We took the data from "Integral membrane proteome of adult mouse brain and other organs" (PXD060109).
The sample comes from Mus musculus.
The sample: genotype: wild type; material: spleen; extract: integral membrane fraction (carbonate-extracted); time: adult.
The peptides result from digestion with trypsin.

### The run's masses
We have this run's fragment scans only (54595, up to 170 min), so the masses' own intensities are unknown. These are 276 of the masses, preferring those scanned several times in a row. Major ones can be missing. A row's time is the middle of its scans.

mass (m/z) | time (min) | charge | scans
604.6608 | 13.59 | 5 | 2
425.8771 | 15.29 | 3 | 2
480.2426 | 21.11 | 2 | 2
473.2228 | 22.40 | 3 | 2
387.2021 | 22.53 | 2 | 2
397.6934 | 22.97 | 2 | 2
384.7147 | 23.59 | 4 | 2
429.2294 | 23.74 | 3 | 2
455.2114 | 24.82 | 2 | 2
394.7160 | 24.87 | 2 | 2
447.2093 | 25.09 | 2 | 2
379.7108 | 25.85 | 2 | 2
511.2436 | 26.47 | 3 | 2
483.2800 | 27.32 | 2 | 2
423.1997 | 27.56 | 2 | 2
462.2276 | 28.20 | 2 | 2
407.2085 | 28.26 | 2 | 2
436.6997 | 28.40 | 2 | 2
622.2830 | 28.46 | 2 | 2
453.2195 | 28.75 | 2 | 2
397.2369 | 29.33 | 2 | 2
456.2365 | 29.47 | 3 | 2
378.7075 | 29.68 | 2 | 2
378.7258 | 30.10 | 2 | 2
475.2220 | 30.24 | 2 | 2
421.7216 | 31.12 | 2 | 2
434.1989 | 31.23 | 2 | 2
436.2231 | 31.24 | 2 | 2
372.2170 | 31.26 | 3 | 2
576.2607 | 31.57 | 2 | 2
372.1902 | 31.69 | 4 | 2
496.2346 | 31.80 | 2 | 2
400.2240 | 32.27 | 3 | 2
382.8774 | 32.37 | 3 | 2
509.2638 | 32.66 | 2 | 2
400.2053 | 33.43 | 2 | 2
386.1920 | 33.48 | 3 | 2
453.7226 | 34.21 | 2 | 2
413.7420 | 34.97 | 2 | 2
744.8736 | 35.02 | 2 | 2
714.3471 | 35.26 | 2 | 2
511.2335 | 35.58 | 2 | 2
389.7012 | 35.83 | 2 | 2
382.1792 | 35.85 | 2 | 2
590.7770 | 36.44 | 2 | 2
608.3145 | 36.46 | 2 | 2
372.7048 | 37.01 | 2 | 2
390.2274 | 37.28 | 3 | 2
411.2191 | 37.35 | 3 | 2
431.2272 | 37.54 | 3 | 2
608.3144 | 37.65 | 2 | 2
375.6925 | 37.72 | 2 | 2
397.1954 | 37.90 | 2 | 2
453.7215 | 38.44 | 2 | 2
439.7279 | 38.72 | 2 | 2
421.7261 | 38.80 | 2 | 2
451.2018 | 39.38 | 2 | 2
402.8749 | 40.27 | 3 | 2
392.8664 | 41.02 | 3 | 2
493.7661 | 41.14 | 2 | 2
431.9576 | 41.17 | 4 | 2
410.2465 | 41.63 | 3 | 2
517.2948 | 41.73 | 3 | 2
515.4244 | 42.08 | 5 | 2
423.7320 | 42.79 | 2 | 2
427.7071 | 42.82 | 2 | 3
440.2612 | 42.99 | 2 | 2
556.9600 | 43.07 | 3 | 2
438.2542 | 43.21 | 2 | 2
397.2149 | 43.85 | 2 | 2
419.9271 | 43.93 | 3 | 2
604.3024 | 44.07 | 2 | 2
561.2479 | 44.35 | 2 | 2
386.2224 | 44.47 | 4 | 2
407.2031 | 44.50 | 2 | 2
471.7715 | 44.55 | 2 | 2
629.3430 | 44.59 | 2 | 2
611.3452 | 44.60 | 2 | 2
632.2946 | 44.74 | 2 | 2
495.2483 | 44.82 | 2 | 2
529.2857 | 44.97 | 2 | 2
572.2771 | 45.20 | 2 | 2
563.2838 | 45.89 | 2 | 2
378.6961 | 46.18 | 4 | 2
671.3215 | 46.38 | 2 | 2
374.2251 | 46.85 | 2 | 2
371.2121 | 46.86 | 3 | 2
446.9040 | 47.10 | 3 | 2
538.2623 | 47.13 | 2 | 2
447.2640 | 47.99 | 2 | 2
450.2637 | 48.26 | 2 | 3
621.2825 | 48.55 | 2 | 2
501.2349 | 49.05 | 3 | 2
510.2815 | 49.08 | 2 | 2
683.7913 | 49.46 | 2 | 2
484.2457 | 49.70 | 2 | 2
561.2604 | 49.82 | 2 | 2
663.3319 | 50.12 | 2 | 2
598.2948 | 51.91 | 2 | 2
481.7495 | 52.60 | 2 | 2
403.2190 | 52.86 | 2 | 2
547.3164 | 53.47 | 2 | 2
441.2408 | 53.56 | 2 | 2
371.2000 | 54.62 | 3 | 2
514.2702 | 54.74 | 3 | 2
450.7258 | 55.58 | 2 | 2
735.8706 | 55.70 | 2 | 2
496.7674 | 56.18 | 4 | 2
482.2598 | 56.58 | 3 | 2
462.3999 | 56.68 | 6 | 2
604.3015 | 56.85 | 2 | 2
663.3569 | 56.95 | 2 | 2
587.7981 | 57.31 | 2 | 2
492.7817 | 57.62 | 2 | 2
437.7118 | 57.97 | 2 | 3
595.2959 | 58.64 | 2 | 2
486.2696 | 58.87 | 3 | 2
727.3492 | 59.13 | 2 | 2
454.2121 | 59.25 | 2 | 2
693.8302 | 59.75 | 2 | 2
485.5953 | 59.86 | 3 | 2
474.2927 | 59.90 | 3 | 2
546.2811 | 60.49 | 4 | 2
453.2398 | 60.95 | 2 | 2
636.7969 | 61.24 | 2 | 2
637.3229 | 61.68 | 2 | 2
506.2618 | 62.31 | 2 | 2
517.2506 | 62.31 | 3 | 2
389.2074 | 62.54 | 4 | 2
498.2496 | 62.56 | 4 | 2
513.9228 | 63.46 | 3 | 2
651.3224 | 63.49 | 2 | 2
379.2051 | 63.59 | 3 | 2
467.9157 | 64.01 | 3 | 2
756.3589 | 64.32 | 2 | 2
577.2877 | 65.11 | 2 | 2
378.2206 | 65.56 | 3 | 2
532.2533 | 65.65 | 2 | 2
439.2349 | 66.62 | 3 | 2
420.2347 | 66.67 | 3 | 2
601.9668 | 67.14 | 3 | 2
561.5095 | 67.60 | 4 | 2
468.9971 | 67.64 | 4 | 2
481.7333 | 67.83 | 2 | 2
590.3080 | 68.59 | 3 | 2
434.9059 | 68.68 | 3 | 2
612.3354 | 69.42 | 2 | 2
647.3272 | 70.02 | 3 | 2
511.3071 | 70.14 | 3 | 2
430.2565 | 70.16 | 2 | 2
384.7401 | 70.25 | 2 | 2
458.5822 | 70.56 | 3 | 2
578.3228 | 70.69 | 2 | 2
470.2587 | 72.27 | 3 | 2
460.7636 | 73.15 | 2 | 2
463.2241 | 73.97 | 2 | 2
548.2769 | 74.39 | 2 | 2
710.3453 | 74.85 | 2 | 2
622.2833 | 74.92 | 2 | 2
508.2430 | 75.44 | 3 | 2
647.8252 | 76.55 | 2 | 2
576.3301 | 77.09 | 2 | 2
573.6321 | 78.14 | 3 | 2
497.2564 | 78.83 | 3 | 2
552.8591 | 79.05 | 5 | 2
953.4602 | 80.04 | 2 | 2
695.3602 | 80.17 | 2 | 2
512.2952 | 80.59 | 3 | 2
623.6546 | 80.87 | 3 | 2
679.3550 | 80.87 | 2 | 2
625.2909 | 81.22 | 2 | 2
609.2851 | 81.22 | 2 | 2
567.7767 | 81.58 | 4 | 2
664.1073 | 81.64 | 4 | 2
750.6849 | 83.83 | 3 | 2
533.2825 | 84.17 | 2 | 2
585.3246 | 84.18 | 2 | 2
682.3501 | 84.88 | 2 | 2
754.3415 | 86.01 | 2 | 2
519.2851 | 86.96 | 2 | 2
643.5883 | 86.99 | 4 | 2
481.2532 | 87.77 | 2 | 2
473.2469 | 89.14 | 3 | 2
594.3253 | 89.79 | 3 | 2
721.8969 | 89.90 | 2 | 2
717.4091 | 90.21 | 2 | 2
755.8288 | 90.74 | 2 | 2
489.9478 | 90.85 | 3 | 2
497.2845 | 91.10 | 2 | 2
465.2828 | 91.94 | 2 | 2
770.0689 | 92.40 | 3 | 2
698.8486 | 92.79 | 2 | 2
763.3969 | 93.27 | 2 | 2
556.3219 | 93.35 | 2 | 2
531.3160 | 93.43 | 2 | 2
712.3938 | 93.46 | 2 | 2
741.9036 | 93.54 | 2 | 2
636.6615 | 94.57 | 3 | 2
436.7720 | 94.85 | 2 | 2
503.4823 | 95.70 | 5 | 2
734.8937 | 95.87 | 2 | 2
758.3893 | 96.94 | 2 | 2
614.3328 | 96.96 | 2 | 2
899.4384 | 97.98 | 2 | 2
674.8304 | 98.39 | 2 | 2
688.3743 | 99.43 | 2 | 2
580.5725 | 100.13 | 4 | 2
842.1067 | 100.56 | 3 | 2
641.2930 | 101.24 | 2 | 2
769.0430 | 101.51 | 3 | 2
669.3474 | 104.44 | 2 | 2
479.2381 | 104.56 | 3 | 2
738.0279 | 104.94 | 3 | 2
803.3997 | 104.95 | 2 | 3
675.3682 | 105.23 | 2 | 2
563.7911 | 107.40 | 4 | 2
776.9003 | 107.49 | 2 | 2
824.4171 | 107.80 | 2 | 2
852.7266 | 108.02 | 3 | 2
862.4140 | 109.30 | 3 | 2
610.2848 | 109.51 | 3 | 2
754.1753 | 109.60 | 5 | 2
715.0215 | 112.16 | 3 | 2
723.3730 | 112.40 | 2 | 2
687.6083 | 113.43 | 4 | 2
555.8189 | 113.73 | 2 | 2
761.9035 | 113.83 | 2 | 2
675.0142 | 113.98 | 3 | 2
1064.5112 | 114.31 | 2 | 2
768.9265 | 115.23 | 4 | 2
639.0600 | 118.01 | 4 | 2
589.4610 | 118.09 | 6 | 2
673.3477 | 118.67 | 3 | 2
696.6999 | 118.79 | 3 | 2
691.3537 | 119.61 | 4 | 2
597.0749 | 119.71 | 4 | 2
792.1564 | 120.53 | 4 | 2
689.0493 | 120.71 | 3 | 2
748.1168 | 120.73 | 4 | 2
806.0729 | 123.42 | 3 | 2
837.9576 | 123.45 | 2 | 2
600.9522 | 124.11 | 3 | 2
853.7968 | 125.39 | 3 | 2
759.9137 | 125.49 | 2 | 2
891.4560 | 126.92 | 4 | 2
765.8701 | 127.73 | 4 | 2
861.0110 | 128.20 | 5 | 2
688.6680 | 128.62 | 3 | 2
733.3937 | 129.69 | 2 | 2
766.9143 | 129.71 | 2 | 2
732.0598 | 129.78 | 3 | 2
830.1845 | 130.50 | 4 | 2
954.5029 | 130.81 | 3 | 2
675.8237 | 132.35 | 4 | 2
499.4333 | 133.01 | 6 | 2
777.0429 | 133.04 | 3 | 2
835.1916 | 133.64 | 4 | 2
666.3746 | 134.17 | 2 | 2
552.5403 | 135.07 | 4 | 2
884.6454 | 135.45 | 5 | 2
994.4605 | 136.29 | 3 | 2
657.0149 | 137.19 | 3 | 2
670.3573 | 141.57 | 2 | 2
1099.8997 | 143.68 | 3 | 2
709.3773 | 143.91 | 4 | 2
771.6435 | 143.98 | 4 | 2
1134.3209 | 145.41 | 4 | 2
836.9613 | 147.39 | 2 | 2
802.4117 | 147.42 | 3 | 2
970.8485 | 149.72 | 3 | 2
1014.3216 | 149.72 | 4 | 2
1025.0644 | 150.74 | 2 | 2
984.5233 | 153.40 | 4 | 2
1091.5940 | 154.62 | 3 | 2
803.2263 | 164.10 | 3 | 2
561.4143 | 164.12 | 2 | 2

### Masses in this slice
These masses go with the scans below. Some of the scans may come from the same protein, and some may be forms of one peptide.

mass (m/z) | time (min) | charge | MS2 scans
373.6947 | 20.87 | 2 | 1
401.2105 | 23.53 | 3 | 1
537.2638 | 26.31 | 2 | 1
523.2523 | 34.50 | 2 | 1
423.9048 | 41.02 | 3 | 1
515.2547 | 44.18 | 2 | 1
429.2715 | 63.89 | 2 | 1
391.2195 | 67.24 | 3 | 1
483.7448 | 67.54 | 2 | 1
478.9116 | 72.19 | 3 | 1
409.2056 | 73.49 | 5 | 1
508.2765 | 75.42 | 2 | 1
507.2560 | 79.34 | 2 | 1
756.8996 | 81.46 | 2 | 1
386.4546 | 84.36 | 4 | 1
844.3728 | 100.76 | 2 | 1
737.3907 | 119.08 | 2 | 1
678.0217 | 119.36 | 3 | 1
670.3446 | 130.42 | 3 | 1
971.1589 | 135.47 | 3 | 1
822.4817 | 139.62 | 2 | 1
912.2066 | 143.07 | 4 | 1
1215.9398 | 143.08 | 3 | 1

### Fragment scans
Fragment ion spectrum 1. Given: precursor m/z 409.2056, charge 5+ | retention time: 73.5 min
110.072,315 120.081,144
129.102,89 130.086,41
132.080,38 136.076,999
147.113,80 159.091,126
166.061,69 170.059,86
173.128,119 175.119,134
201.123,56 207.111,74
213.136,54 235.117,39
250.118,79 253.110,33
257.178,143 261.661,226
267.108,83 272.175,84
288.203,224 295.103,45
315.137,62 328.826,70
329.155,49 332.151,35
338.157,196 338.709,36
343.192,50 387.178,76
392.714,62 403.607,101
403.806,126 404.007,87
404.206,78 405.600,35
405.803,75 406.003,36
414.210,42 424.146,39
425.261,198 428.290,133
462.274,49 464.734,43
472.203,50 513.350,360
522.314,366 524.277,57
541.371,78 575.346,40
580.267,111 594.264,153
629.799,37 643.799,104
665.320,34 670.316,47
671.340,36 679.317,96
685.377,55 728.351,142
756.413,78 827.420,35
Annotated peaks:
| m/z | ion |
|---|---|
| 175.119 | y(1)+ |
| 288.203 | y(2)+ |
| 425.261 | y(3)+ |
| 213.136 | y(3)++ |
| 522.314 | y(4)+ |
| 261.661 | y(4)++ |
| 685.377 | y(5)+ |
| 343.192 | y(5)++ |
| 756.413 | y(6)+ |
| 166.061 | b(1)+ |
| 295.103 | b(2)+ |
| 424.146 | b(3)+ |
| 472.203 | b(7)++ |
| 315.137 | b(7)+++ |
| 594.264 | b(9)++ |
| 643.799 | b(10)++ |
| 679.317 | b(11)++ |
| 670.316 | b(11)-H2O++ |
| 267.108 | a(2)+ |
| 405.600 | prec-H2O^5 |
| 405.803 | prec-NH3^5 |
| 235.117 | internal PH |
| 110.072 | Imm-H |
| 120.081 | Imm-F |
| 136.076 | Imm-Y |
| 406.003 | prec-NH3^5 iso1 |
Top candidate: (fo)-HEEHERPPFVAYPHLR (confidence 0.80); or something unlisted (confidence 0.20)
From: Cytochrome c oxidase subunit 6A1, mitochondrial (Cox6a1, P43024), if the peptide is right

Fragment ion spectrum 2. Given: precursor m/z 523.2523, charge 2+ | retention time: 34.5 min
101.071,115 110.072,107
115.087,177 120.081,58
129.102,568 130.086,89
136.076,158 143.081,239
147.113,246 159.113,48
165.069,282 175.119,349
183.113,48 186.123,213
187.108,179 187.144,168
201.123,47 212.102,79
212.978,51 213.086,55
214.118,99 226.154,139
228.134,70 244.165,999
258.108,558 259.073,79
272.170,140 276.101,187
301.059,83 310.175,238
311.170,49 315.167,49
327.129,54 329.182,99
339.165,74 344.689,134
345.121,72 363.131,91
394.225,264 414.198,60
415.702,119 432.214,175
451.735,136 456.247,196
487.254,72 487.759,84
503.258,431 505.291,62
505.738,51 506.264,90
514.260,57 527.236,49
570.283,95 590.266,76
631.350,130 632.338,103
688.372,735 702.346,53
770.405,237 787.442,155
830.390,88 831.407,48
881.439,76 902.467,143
Annotated peaks:
| m/z | ion |
|---|---|
| 147.113 | y(1)+ |
| 244.165 | y(2)+ |
| 456.247 | y(4)+ |
| 570.283 | y(5)+ |
| 770.405 | y(7)+ |
| 276.101 | b(2)+ |
| 363.131 | b(3)+ |
| 590.266 | b(5)+ |
| 129.102 | y(1)-H2O+ |
| 130.086 | y(1)-NH3+ |
| 226.154 | y(2)-H2O+ |
| 881.439 | y(8)-NH3+ |
| 212.102 | b(2)-CH4SO+ |
| 259.073 | b(2)-NH3+ |
| 345.121 | b(3)-H2O+ |
| 311.170 | internal QSL-H2O |
| 315.167 | internal SLN |
| 327.129 | internal NPD |
| 329.182 | internal QSL |
| 101.071 | Imm-Q |
Top candidate: M(ox)QSLNPDPK (confidence 0.99)
From: Mitoferrin-1 (Slc25a37, Q920G8)

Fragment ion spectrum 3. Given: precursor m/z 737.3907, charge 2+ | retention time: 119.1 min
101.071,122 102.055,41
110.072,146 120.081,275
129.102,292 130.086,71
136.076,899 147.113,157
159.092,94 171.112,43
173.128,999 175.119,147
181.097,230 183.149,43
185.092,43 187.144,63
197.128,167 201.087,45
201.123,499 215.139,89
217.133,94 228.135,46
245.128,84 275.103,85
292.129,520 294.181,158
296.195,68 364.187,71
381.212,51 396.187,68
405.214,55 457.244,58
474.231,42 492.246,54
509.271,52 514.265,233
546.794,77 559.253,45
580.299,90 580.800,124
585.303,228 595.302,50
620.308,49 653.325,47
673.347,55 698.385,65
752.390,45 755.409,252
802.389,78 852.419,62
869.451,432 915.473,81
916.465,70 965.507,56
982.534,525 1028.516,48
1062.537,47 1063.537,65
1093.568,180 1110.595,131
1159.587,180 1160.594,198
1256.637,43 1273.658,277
Annotated peaks:
| m/z | ion |
|---|---|
| 147.113 | y(1)+ |
| 294.181 | y(2)+ |
| 457.244 | y(3)+ |
| 514.265 | y(4)+ |
| 585.303 | y(5)+ |
| 698.385 | y(6)+ |
| 755.409 | y(7)+ |
| 869.451 | y(8)+ |
| 982.534 | y(9)+ |
| 1110.595 | y(10)+ |
| 1273.658 | y(11)+ |
| 201.123 | b(2)+ |
| 364.187 | b(3)+ |
| 492.246 | b(4)+ |
| 129.102 | y(1)-H2O+ |
| 130.086 | y(1)-NH3+ |
| 852.419 | y(8)-NH3+ |
| 965.507 | y(9)-NH3+ |
| 1093.568 | y(10)-NH3+ |
| 1256.637 | y(11)-NH3+ |
| 474.231 | b(4)-H2O+ |
| 173.128 | a(2)+ |
| 171.112 | internal GL |
| 228.135 | internal LN |
| 292.129 | internal YQ |
| 405.214 | internal YQL |
| 101.071 | Imm-Q |
| 120.081 | Imm-F |
| 136.076 | Imm-Y |
Top candidate: TVYQLNGLAGYFK (confidence 0.99)
From: Mitoferrin-1 (Slc25a37, Q920G8)

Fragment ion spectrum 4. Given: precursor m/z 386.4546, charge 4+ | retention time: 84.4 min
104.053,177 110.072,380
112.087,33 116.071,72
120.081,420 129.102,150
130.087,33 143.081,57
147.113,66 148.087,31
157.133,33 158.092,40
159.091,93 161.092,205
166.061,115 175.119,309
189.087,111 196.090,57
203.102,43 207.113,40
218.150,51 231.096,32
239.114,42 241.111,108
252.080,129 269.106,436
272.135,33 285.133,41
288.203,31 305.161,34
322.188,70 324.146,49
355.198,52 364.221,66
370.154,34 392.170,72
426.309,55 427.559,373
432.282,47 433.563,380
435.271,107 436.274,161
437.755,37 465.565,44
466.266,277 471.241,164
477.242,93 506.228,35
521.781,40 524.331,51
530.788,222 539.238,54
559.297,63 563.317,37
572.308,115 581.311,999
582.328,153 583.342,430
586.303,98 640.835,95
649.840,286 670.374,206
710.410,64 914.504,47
Annotated peaks:
| m/z | ion |
|---|---|
| 175.119 | y(1)+ |
| 288.203 | y(2)+ |
| 364.221 | y(5)++ |
| 437.755 | y(6)++ |
| 466.266 | y(7)++ |
| 530.788 | y(8)++ |
| 581.311 | y(9)++ |
| 649.840 | y(10)++ |
| 433.563 | y(10)+++ |
| 477.242 | y(11)+++ |
| 158.092 | y(1)-NH3+ |
| 524.331 | y(4)-NH3+ |
| 710.410 | y(5)-NH3+ |
| 914.504 | y(7)-NH3+ |
| 521.781 | y(8)-H2O++ |
| 572.308 | y(9)-H2O++ |
| 640.835 | y(10)-H2O++ |
| 203.102 | internal TE-CO |
| 231.096 | internal TE |
| 239.114 | internal HT |
| 241.111 | internal MH-CO |
| 269.106 | internal MH |
| 370.154 | internal MHT |
| 104.053 | Imm-M |
| 110.072 | Imm-H |
| 112.087 | Imm-R-NH3 |
| 120.081 | Imm-F |
| 159.091 | Imm-W |
Top candidate: IMHTEGFWRPLR (confidence 0.99)
From: Mitoferrin-1 (Slc25a37, Q920G8)

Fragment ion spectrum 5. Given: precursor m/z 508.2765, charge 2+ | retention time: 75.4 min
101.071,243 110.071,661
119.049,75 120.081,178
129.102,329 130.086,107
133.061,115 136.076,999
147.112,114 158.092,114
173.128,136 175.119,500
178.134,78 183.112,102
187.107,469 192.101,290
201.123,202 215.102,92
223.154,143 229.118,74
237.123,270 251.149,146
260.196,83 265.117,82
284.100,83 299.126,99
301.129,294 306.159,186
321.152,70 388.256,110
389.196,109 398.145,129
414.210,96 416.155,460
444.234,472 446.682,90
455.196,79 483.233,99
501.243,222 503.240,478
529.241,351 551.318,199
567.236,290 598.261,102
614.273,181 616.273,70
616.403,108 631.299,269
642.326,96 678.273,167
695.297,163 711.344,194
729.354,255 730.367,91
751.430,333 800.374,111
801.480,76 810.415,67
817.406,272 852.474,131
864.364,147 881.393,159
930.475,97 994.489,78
Annotated peaks:
| m/z | ion |
|---|---|
| 147.112 | y(1)+ |
| 260.196 | y(2)+ |
| 388.256 | y(4)+ |
| 551.318 | y(5)+ |
| 751.430 | y(7)+ |
| 852.474 | y(8)+ |
| 265.117 | b(2)+ |
| 129.102 | y(1)-H2O+ |
| 130.086 | y(1)-NH3+ |
| 237.123 | a(2)+ |
| 136.076 | Imm-Y |
Top candidate: YTSIYGALK (confidence 0.99)
From: Mitoferrin-1 (Slc25a37, Q920G8)
Likely also present: LDYHISVQNM(ox)MR, 3+, precursor 508.24. Ions: y(1)+ 175.119, b(2)+ 229.118, y(2)+ 306.159, b(4)+ 529.241, y(4)+ 567.236, b(5)+ 642.326, y(5)+ 695.297, b(6)+ 729.354, y(7)+ 881.393

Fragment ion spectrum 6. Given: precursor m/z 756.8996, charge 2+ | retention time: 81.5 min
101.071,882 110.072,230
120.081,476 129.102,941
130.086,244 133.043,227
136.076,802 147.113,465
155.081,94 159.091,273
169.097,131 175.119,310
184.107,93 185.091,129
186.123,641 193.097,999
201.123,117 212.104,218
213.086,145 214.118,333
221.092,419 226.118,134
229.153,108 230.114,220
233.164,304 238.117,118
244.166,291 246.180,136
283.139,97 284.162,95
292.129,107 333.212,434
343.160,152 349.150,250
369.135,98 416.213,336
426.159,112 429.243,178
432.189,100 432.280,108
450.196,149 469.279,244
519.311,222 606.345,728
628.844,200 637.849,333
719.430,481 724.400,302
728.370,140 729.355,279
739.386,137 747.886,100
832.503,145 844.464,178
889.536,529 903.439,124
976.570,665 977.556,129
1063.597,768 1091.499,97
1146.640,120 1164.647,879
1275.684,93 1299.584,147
Annotated peaks:
| m/z | ion |
|---|---|
| 147.113 | y(1)+ |
| 246.180 | y(2)+ |
| 333.212 | y(3)+ |
| 432.280 | y(4)+ |
| 519.311 | y(5)+ |
| 606.345 | y(6)+ |
| 719.430 | y(7)+ |
| 832.503 | y(8)+ |
| 889.536 | y(9)+ |
| 976.570 | y(10)+ |
| 1063.597 | y(11)+ |
| 1164.647 | y(12)+ |
| 221.092 | b(2)+ |
| 349.150 | b(3)+ |
| 450.196 | b(4)+ |
| 129.102 | y(1)-H2O+ |
| 130.086 | y(1)-NH3+ |
| 229.153 | y(2)-NH3+ |
| 1146.640 | y(12)-H2O+ |
| 1275.684 | y(13)-NH3+ |
| 637.849 | y(13)-H2O++ |
| 432.189 | b(4)-H2O+ |
| 193.097 | a(2)+ |
| 747.886 | prec-H2O++ |
| 201.123 | internal IS |
| 212.104 | internal QT-H2O |
| 230.114 | internal QT |
| 292.129 | internal YQ |
| 101.071 | Imm-Q |
| 136.076 | Imm-Y |
Top candidate: GYQTSSGLISSVSVK (confidence 0.99)
From: P2X purinoceptor 1 (P2rx1, P51576)

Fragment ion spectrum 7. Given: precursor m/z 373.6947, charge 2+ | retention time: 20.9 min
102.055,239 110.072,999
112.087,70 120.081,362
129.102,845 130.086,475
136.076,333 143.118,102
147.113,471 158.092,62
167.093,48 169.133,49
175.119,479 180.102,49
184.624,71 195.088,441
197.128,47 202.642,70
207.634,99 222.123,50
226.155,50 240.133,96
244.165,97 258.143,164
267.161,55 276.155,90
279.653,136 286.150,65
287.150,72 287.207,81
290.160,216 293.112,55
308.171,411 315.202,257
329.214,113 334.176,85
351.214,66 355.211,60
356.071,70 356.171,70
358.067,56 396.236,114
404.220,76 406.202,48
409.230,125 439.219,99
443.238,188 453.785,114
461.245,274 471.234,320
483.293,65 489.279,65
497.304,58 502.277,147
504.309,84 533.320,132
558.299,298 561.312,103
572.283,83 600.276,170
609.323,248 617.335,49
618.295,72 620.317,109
Annotated peaks: no ion series assigned
Top candidate: unassigned

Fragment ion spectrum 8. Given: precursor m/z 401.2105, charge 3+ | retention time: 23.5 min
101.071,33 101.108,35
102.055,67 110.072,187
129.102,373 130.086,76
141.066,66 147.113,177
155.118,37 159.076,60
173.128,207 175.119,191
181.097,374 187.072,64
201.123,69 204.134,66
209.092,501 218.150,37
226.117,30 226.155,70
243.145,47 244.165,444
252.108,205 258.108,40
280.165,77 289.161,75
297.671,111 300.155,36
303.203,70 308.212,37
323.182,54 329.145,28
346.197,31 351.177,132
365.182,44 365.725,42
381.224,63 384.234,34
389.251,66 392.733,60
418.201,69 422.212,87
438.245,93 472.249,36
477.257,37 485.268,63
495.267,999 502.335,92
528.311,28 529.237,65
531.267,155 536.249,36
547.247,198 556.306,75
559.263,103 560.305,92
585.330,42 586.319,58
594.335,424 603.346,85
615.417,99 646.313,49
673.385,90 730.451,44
Annotated peaks:
| m/z | ion |
|---|---|
| 175.119 | y(1)+ |
| 289.161 | y(2)+ |
| 418.201 | y(3)+ |
| 547.247 | y(4)+ |
| 646.313 | y(5)+ |
| 485.268 | b(4)+ |
| 556.306 | b(5)+ |
| 529.237 | y(4)-H2O+ |
| 101.108 | a(1)+ |
| 528.311 | a(5)+ |
| 101.071 | Imm-Q |
| 102.055 | Imm-E |
Top candidate: KVQEAVEENR (confidence 0.90)
From: Glycerol kinase (Gk, Q64516)

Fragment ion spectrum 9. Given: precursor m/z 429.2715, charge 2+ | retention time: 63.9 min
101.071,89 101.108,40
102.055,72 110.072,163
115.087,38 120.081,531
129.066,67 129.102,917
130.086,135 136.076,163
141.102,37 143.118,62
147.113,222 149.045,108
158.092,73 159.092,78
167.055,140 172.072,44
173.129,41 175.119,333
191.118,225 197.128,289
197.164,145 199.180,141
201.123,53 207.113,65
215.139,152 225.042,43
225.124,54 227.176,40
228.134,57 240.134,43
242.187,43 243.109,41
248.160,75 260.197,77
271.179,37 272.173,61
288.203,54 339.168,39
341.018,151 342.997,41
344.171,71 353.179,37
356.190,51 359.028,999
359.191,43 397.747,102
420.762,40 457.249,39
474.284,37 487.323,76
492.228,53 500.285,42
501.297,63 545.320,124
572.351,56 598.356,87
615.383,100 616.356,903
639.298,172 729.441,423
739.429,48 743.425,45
Annotated peaks:
| m/z | ion |
|---|---|
| 175.119 | y(1)+ |
| 474.284 | y(3)+ |
| 545.320 | y(4)+ |
| 616.356 | y(5)+ |
| 729.441 | y(6)+ |
| 242.187 | b(2)+ |
| 158.092 | y(1)-NH3+ |
| 344.171 | y(2)-NH3+ |
| 101.108 | a(1)+ |
| 420.762 | prec-NH3++ |
| 159.092 | Imm-W |
Top candidate: KIAALWR (confidence 0.99)
From: Transcription factor A, mitochondrial (Tfam, P40630)

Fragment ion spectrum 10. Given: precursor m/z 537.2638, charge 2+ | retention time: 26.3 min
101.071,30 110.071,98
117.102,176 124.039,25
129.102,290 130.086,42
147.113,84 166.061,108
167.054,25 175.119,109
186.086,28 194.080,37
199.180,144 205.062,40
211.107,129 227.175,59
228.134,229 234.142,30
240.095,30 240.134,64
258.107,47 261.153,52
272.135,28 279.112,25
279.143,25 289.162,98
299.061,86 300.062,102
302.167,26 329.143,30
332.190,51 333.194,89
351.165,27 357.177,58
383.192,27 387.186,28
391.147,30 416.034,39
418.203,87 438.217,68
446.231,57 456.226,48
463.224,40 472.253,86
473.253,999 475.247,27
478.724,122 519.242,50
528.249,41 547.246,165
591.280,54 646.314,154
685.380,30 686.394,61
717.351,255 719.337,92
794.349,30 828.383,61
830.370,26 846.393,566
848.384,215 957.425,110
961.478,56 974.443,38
Against scan 8, this peptide measures about 128.10 Da lighter. Shared peaks include that scan's y(1)+, y(2)+, y(3)+, y(4)+ and y(5)+. Shifted by that mass: that scan's b(4)+ to 357.177 (b(3)+ here).
Annotated peaks:
| m/z | ion |
|---|---|
| 175.119 | y(1)+ |
| 289.162 | y(2)+ |
| 418.203 | y(3)+ |
| 547.246 | y(4)+ |
| 646.314 | y(5)+ |
| 717.351 | y(6)+ |
| 846.393 | y(7)+ |
| 228.134 | b(2)+ |
| 357.177 | b(3)+ |
| 272.135 | y(2)-NH3+ |
| 828.383 | y(7)-H2O+ |
| 957.425 | y(8)-NH3+ |
| 478.724 | y(8)-H2O++ |
| 211.107 | b(2)-NH3+ |
| 329.143 | internal QEA |
| 101.071 | Imm-Q |
Top candidate: VQEAVEENR (confidence 0.99)
From: Glycerol kinase (Gk, Q64516)

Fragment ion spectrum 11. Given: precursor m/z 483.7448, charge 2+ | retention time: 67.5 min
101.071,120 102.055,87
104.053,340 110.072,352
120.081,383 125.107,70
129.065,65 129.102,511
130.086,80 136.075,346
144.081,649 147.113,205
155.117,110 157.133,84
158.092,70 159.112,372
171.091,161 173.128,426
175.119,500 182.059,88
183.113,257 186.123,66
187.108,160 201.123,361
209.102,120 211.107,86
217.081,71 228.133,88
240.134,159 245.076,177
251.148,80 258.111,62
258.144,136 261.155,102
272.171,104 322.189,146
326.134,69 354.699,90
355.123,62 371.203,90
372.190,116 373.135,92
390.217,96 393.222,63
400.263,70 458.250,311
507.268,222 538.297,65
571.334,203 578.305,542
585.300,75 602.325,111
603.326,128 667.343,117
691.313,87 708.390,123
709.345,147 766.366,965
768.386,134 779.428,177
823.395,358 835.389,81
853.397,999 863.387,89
Annotated peaks:
| m/z | ion |
|---|---|
| 175.119 | y(1)+ |
| 322.189 | y(2)+ |
| 393.222 | y(3)+ |
| 507.268 | y(4)+ |
| 578.305 | y(5)+ |
| 709.345 | y(6)+ |
| 766.366 | y(7)+ |
| 853.397 | y(8)+ |
| 201.123 | b(2)+ |
| 258.144 | b(3)+ |
| 158.092 | y(1)-NH3+ |
| 835.389 | y(8)-H2O+ |
| 183.113 | b(2)-H2O+ |
| 240.134 | b(3)-H2O+ |
| 173.128 | a(2)+ |
| 104.053 | Imm-M |
| 120.081 | Imm-F |
Top candidate: LSGMANAFR (confidence 0.99)
From: Mitoferrin-1 (Slc25a37, Q920G8)

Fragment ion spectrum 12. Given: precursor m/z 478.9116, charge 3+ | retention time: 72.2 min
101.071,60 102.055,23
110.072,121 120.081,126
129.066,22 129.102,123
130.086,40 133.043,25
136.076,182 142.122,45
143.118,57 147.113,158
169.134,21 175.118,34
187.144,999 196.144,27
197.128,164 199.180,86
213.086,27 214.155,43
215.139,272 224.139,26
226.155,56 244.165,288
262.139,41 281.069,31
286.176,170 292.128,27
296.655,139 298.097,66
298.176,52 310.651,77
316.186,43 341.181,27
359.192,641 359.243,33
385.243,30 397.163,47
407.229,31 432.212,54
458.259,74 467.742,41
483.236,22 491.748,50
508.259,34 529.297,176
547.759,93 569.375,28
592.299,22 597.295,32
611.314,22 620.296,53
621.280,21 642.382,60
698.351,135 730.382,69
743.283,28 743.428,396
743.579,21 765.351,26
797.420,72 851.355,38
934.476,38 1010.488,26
Annotated peaks: no ion series assigned
Top candidate: no confident match
A peptide near this m/z would explain some peaks: TITIAVPDK, 2+, precursor 479.28. Ions: y(1)+ 147.113, b(2)+ 215.139, y(2)+ 262.139, b(3)+ 316.186, y(3)+ 359.192, y(4)+ 458.259, y(5)+ 529.297, y(6)+ 642.382, y(7)+ 743.428

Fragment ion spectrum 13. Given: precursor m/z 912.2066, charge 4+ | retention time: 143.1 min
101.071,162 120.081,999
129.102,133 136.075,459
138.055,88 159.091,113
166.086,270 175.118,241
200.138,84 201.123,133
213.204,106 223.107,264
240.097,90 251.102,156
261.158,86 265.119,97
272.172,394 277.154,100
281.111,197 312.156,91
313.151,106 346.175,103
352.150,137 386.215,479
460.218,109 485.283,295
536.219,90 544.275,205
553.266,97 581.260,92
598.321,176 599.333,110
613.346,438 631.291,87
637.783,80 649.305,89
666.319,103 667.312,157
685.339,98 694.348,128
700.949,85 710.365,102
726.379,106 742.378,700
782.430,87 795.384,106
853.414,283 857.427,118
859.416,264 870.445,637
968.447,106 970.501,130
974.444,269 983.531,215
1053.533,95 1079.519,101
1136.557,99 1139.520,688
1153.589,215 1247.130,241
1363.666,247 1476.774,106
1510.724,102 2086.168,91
Annotated peaks:
| m/z | ion |
|---|---|
| 175.118 | y(1)+ |
| 272.172 | y(2)+ |
| 386.215 | y(3)+ |
| 485.283 | y(4)+ |
| 613.346 | y(5)+ |
| 742.378 | y(6)+ |
| 870.445 | y(7)+ |
| 983.531 | y(8)+ |
| 1247.130 | y(20)++ |
| 251.102 | b(2)+ |
| 352.150 | b(3)+ |
| 581.260 | b(5)+ |
| 694.348 | b(6)+ |
| 795.384 | b(7)+ |
| 853.414 | y(7)-NH3+ |
| 1053.533 | b(18)-NH3++ |
| 223.107 | a(2)+ |
| 553.266 | a(5)+ |
| 201.123 | internal SI |
| 261.158 | internal FI |
| 265.119 | internal YT |
| 460.218 | internal PFQS |
| 710.365 | internal PFQSIH |
| 101.071 | Imm-Q |
| 120.081 | Imm-F |
| 136.075 | Imm-Y |
Top candidate: SYTTQLTMNIPFQSIHFITYEFLQEQVNPR (confidence 0.90)
From: Mitoferrin-1 (Slc25a37, Q920G8)

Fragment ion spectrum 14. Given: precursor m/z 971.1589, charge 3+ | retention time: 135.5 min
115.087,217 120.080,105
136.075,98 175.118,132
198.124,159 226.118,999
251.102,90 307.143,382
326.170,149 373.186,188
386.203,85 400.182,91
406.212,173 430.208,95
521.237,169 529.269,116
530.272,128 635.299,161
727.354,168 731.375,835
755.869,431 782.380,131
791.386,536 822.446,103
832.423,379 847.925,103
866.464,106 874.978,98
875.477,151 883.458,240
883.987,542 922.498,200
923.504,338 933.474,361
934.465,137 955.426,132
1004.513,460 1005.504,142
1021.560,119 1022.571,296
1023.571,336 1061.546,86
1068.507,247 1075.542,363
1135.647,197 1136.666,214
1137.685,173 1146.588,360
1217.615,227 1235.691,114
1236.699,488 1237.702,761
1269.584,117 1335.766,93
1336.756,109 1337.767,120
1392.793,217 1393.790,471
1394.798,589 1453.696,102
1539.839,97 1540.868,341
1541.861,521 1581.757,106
Annotated peaks:
| m/z | ion |
|---|---|
| 307.143 | y(2)+ |
| 406.212 | y(3)+ |
| 521.237 | y(4)+ |
| 731.375 | y(6)+ |
| 832.423 | y(7)+ |
| 933.474 | y(8)+ |
| 1004.513 | y(9)+ |
| 1075.542 | y(10)+ |
| 1146.588 | y(11)+ |
| 1217.615 | y(12)+ |
| 955.426 | b(8)+ |
| 1068.507 | b(9)+ |
| 1269.584 | b(12)+ |
| 635.299 | b(12)++ |
| 1453.696 | b(14)+ |
| 727.354 | b(14)++ |
| 755.869 | b(15)++ |
| 1581.757 | b(16)+ |
| 791.386 | b(16)++ |
| 847.925 | b(17)++ |
| 883.458 | b(18)++ |
| 529.269 | y(10)-H2O++ |
| 782.380 | b(16)-H2O++ |
| 251.102 | a(2)+ |
| 198.124 | internal PQ-CO |
| 226.118 | internal PQ |
| 326.170 | internal PLD |
| 136.075 | Imm-Y |
Top candidate: DYNPQSHIISGGLAGALAAAATTPLDVC(cam)K (confidence 0.99)
From: Mitoferrin-1 (Slc25a37, Q920G8)

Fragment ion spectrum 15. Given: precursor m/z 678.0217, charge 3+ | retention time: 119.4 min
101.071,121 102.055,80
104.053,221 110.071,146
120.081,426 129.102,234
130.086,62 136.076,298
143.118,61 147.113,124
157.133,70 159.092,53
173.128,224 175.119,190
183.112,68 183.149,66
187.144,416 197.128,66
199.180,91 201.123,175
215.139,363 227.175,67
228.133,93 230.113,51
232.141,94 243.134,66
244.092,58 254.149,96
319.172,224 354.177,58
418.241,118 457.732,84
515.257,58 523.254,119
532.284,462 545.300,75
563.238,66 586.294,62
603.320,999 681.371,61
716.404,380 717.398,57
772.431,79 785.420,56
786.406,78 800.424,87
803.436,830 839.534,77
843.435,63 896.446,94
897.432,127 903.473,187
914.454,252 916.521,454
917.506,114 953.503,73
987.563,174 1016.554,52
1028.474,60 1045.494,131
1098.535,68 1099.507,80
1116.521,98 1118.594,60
Annotated peaks:
| m/z | ion |
|---|---|
| 175.119 | y(1)+ |
| 232.141 | y(2)+ |
| 319.172 | y(3)+ |
| 418.241 | y(4)+ |
| 532.284 | y(5)+ |
| 603.320 | y(6)+ |
| 716.404 | y(7)+ |
| 803.436 | y(8)+ |
| 916.521 | y(9)+ |
| 987.563 | y(10)+ |
| 1118.594 | y(11)+ |
| 215.139 | b(2)+ |
| 800.424 | b(7)+ |
| 914.454 | b(8)+ |
| 1045.494 | b(9)+ |
| 1116.521 | b(10)+ |
| 515.257 | y(5)-NH3+ |
| 586.294 | y(6)-NH3+ |
| 785.420 | y(8)-H2O+ |
| 786.406 | y(8)-NH3+ |
| 197.128 | b(2)-H2O+ |
| 896.446 | b(8)-H2O+ |
| 897.432 | b(8)-NH3+ |
| 1028.474 | b(9)-NH3+ |
| 1098.535 | b(10)-H2O+ |
| 1099.507 | b(10)-NH3+ |
| 187.144 | a(2)+ |
| 173.128 | internal LS-CO |
| 183.112 | internal LS-H2O |
| 199.180 | internal LL-CO |
| 201.123 | internal LS |
| 227.175 | internal LL |
| 228.133 | internal LN |
| 230.113 | internal TQ |
| 244.092 | internal EN |
| 101.071 | Imm-Q |
| 102.055 | Imm-E |
| 104.053 | Imm-M |
Top candidate: TLLNTQENMALSLANVSGR (confidence 0.99)
From: Mitoferrin-1 (Slc25a37, Q920G8)

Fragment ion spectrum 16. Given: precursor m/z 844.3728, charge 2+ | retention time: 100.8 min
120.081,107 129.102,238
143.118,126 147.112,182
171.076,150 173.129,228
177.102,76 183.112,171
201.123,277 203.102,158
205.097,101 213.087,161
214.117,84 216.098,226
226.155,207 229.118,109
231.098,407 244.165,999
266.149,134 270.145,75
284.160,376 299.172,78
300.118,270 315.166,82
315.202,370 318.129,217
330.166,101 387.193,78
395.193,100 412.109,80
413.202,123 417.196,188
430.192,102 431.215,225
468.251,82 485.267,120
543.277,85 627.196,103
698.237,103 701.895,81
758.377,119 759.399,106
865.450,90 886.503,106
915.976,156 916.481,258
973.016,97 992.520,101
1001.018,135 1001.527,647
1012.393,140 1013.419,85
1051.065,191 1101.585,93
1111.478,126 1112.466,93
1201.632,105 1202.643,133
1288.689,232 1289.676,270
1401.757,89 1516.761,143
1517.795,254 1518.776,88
Annotated peaks: no ion series assigned
Top candidate: no peptide assigned
A peptide near this m/z would explain some peaks: ISTEVGITNVDLSTVDKDQSIAPK, 3+, precursor 844.11. Ions: y(1)+ 147.112, b(2)+ 201.123, y(2)+ 244.165, y(3)+ 315.202, b(4)+ 431.215, y(8)+ 886.503, y(9)+ 1001.527, y(13)+ 1401.757

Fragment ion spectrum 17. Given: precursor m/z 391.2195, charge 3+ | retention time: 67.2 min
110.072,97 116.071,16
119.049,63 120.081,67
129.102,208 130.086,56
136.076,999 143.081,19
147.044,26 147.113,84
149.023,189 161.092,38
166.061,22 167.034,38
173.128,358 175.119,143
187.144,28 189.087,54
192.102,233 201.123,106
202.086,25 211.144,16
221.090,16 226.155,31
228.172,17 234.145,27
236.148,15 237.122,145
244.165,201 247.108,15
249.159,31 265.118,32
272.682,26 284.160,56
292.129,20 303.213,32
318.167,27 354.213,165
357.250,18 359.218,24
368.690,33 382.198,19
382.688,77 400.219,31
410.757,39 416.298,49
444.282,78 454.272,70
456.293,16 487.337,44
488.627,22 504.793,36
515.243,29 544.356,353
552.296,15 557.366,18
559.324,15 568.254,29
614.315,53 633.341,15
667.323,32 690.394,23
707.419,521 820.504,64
Compared with scan 5, the neutral mass is about 156.10 Da heavier. Shared peaks include scan 5's b(2)+. Shifted by that mass: scan 5's y(1)+ to 303.213 (y(2)+ here), y(2)+ to 416.298 (y(3)+ here), y(4)+ to 544.356 (y(5)+ here), y(5)+ to 707.419 (y(6)+ here).
Annotated peaks:
| m/z | ion |
|---|---|
| 175.119 | y(1)+ |
| 303.213 | y(2)+ |
| 416.298 | y(3)+ |
| 487.337 | y(4)+ |
| 544.356 | y(5)+ |
| 272.682 | y(5)++ |
| 707.419 | y(6)+ |
| 354.213 | y(6)++ |
| 820.504 | y(7)+ |
| 410.757 | y(7)++ |
| 454.272 | y(8)++ |
| 504.793 | y(9)++ |
| 265.118 | b(2)+ |
| 690.394 | y(6)-NH3+ |
| 247.108 | b(2)-H2O+ |
| 237.122 | a(2)+ |
| 161.092 | internal TS-CO |
| 173.128 | internal SI-CO |
| 189.087 | internal TS |
| 201.123 | internal SI |
| 221.090 | internal YG |
| 292.129 | internal YGA |
| 136.076 | Imm-Y |
Top candidate: YTSIYGALKR (confidence 0.99)
From: Mitoferrin-1 (Slc25a37, Q920G8)

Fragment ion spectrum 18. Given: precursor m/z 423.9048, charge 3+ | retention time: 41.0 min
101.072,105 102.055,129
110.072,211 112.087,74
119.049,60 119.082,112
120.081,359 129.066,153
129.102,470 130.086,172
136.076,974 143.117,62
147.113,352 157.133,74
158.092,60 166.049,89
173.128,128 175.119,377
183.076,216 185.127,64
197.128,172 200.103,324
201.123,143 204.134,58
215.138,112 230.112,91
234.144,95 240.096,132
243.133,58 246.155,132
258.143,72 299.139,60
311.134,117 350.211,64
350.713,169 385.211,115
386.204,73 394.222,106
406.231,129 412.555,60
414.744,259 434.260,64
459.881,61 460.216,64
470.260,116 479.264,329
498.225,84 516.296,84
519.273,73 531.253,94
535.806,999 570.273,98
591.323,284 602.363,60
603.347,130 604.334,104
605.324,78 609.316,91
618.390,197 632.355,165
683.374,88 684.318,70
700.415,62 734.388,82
Annotated peaks:
| m/z | ion |
|---|---|
| 175.119 | y(1)+ |
| 700.415 | y(7)+ |
| 350.713 | y(7)++ |
| 414.744 | y(8)++ |
| 479.264 | y(9)++ |
| 535.806 | y(10)++ |
| 200.103 | b(2)+ |
| 158.092 | y(1)-NH3+ |
| 406.231 | y(8)-NH3++ |
| 470.260 | y(9)-H2O++ |
| 591.323 | y(11)-NH3++ |
| 183.076 | b(2)-NH3+ |
| 101.072 | Imm-Q |
| 102.055 | Imm-E |
| 112.087 | Imm-R-NH3 |
Top candidate: AQLEQGGAALRR (confidence 0.99)
From: Coiled-coil and C2 domain-containing protein 1A (Cc2d1a, Q8K1A6)

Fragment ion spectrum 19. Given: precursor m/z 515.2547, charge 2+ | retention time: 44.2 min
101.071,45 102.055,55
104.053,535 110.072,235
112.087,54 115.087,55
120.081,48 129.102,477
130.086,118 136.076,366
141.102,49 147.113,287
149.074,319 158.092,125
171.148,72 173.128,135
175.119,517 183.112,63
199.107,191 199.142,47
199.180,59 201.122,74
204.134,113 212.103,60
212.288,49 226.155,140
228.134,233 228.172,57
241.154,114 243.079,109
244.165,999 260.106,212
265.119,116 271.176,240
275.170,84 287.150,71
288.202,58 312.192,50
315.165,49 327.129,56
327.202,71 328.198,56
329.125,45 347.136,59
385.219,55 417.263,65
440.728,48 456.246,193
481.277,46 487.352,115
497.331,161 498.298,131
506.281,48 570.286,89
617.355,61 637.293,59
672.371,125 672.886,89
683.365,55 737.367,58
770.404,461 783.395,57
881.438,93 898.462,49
Against scan 2, the neutral mass is about 16.00 Da lighter. Shared peaks include scan 2's y(1)+, y(2)+, y(4)+, y(5)+ and y(7)+. Moved by the same mass: that scan's b(2)+ to 260.106, b(3)+ to 347.136.
Annotated peaks:
| m/z | ion |
|---|---|
| 147.113 | y(1)+ |
| 244.165 | y(2)+ |
| 456.246 | y(4)+ |
| 570.286 | y(5)+ |
| 683.365 | y(6)+ |
| 770.404 | y(7)+ |
| 898.462 | y(8)+ |
| 260.106 | b(2)+ |
| 347.136 | b(3)+ |
| 129.102 | y(1)-H2O+ |
| 130.086 | y(1)-NH3+ |
| 226.155 | y(2)-H2O+ |
| 881.438 | y(8)-NH3+ |
| 440.728 | y(8)-H2O++ |
| 243.079 | b(2)-NH3+ |
| 329.125 | b(3)-H2O+ |
| 315.165 | internal SLN |
| 327.129 | internal NPD |
| 101.071 | Imm-Q |
| 104.053 | Imm-M |
Top candidate: MQSLNPDPK (confidence 0.99)
From: Mitoferrin-1 (Slc25a37, Q920G8)

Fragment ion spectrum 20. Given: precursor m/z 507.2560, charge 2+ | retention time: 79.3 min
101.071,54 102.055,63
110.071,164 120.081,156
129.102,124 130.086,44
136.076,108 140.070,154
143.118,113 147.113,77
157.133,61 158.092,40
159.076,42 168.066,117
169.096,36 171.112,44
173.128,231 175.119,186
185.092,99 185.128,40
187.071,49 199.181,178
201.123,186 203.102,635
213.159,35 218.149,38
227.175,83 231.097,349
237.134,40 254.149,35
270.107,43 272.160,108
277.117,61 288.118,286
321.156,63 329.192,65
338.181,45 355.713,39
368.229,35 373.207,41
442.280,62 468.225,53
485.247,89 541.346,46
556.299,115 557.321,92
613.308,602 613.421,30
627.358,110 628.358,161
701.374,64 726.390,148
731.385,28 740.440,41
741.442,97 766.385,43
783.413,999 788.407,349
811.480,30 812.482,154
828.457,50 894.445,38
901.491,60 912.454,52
Annotated peaks:
| m/z | ion |
|---|---|
| 175.119 | y(1)+ |
| 338.181 | y(2)+ |
| 485.247 | y(3)+ |
| 613.308 | y(5)+ |
| 726.390 | y(6)+ |
| 783.413 | y(7)+ |
| 912.454 | y(8)+ |
| 231.097 | b(2)+ |
| 288.118 | b(3)+ |
| 158.092 | y(1)-NH3+ |
| 321.156 | y(2)-NH3+ |
| 468.225 | y(3)-NH3+ |
| 766.385 | y(7)-NH3+ |
| 894.445 | y(8)-H2O+ |
| 270.107 | b(3)-H2O+ |
| 203.102 | a(2)+ |
| 143.118 | internal GL-CO |
| 159.076 | internal EG-CO |
| 171.112 | internal GL |
| 187.071 | internal EG |
| 102.055 | Imm-E |
| 120.081 | Imm-F |
| 136.076 | Imm-Y |
Top candidate: TEGLGAFYR (confidence 0.99)
From: Mitoferrin-1 (Slc25a37, Q920G8)
Likely also present: SLALAGNPLR, 2+, precursor 506.30. Ions: b(2)+ 201.123, b(3)+ 272.160, y(6)+ 627.358, y(7)+ 740.440, y(8)+ 811.480

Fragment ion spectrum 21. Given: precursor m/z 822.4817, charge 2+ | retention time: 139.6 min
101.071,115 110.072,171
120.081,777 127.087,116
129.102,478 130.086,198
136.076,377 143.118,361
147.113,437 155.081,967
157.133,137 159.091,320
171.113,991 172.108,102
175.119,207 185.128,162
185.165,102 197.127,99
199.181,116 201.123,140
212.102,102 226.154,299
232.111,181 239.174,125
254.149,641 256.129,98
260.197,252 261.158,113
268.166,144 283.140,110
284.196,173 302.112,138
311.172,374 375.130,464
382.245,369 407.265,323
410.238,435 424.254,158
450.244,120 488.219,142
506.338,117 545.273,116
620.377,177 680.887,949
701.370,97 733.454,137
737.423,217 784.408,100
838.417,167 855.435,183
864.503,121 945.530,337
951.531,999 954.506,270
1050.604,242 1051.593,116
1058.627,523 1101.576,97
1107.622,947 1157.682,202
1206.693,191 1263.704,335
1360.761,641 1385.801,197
Annotated peaks:
| m/z | ion |
|---|---|
| 147.113 | y(1)+ |
| 260.197 | y(2)+ |
| 407.265 | y(3)+ |
| 506.338 | y(4)+ |
| 620.377 | y(5)+ |
| 733.454 | y(6)+ |
| 864.503 | y(7)+ |
| 951.531 | y(8)+ |
| 1050.604 | y(9)+ |
| 1107.622 | y(10)+ |
| 1206.693 | y(11)+ |
| 1263.704 | y(12)+ |
| 1360.761 | y(13)+ |
| 680.887 | y(13)++ |
| 737.423 | y(14)++ |
| 171.113 | b(2)+ |
| 284.196 | b(3)+ |
| 129.102 | y(1)-H2O+ |
| 130.086 | y(1)-NH3+ |
| 143.118 | a(2)+ |
| 127.087 | internal PG-CO |
| 155.081 | internal PG |
| 157.133 | internal AL-CO |
| 185.128 | internal AL |
| 254.149 | internal PGV |
| 261.158 | internal FL |
| 268.166 | internal LPG |
| 311.172 | internal PGVG |
| 410.238 | internal PGVGV |
| 120.081 | Imm-F |
Top candidate: VALPGVGVSMLNVFLK (confidence 0.99)
From: Cytochrome c oxidase subunit 6A1, mitochondrial (Cox6a1, P43024)

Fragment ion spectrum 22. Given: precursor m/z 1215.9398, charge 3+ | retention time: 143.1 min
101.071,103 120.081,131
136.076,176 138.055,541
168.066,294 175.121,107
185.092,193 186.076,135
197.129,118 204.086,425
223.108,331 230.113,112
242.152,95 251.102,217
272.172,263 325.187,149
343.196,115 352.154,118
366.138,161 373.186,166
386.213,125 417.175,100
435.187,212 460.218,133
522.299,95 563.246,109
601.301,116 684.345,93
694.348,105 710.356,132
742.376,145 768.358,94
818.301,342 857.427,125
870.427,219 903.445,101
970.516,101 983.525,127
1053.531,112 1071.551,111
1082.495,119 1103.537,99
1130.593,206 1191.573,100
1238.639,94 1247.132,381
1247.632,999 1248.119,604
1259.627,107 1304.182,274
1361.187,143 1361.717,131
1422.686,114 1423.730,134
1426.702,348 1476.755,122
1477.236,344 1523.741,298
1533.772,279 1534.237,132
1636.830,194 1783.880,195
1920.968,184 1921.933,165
The same neutral mass as scan 13, at another charge and at about the same time. Recurring here: that scan's b(6)+, y(1)+, y(2)+, y(3)+, y(6)+, y(7)+, y(8)+ and y(20)++.
Annotated peaks:
| m/z | ion |
|---|---|
| 175.121 | y(1)+ |
| 272.172 | y(2)+ |
| 386.213 | y(3)+ |
| 742.376 | y(6)+ |
| 870.427 | y(7)+ |
| 983.525 | y(8)+ |
| 1130.593 | y(9)+ |
| 1259.627 | y(10)+ |
| 1422.686 | y(11)+ |
| 1523.741 | y(12)+ |
| 1636.830 | y(13)+ |
| 1783.880 | y(14)+ |
| 1920.968 | y(15)+ |
| 1247.132 | y(20)++ |
| 1476.755 | y(24)++ |
| 251.102 | b(2)+ |
| 352.154 | b(3)+ |
| 694.348 | b(6)+ |
| 1238.639 | y(20)-NH3++ |
| 435.187 | b(4)-H2O+ |
| 563.246 | b(5)-H2O+ |
| 1053.531 | b(18)-NH3++ |
| 1103.537 | b(19)-H2O++ |
| 223.108 | a(2)+ |
| 325.187 | internal NIP |
| 343.196 | internal TQL |
| 373.186 | internal PFQ |
| 460.218 | internal LTMN |
| 710.356 | internal PFQSIH |
| 101.071 | Imm-Q |
| 120.081 | Imm-F |
| 136.076 | Imm-Y |
| 1247.632 | y(20)++ iso1 |
Top candidate: SYTTQLTMNIPFQSIHFITYEFLQEQVNPR (confidence 0.99)
From: Mitoferrin-1 (Slc25a37, Q920G8)

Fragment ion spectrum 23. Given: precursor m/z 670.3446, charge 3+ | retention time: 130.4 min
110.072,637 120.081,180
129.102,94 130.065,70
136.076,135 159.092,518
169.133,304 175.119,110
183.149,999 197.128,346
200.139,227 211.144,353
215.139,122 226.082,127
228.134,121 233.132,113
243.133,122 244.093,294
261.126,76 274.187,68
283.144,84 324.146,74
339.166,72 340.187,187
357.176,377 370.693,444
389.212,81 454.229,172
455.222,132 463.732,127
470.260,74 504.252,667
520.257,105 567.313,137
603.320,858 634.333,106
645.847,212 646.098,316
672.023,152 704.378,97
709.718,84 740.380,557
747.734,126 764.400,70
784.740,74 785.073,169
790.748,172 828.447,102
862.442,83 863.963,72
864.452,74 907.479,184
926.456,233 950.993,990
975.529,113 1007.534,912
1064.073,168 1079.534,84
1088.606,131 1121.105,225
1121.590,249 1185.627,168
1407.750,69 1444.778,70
Annotated peaks: no ion series assigned
Top candidate: not identified

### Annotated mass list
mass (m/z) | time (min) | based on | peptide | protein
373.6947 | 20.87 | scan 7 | unknown | -
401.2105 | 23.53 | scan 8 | KVQEAVEENR | Gk
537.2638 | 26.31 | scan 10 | VQEAVEENR | Gk
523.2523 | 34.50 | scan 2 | M(ox)QSLNPDPK | Slc25a37
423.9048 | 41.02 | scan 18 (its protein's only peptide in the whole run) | AQLEQGGAALRR | Cc2d1a (rests on one peptide)
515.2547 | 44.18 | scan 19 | MQSLNPDPK | Slc25a37
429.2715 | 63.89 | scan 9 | KIAALWR | Tfam
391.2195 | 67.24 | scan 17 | YTSIYGALKR | Slc25a37
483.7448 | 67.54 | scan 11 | LSGMANAFR | Slc25a37
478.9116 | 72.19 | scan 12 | unknown | -
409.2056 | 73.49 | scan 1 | (fo)-HEEHERPPFVAYPHLR (uncertain) | Cox6a1, if the peptide is right
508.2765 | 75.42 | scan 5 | YTSIYGALK | Slc25a37
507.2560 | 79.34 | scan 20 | TEGLGAFYR | Slc25a37
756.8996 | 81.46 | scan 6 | GYQTSSGLISSVSVK | P2rx1
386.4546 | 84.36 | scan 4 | IMHTEGFWRPLR | Slc25a37
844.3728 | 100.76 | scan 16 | unknown | -
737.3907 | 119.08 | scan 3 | TVYQLNGLAGYFK | Slc25a37
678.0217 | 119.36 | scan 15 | TLLNTQENMALSLANVSGR | Slc25a37
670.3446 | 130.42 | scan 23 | unknown | -
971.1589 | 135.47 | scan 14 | DYNPQSHIISGGLAGALAAAATTPLDVC(cam)K | Slc25a37
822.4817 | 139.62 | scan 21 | VALPGVGVSMLNVFLK | Cox6a1
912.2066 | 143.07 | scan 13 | SYTTQLTMNIPFQSIHFITYEFLQEQVNPR | Slc25a37
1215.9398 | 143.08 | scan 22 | SYTTQLTMNIPFQSIHFITYEFLQEQVNPR | Slc25a37

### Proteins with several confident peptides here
- Scans 2, 3, 4, 5, 11, 13, 14, 15, 17, 19, 20 and 22: 10 peptides of Mitoferrin-1 (Slc25a37, Q920G8). These scans cover residues 73-81, 84-105, 191-229 and 231-300 of its 338 residues.
- Scans 8 and 10: 2 peptides of Glycerol kinase (Gk, Q64516). These scans cover residues 163-172 of its 559 residues.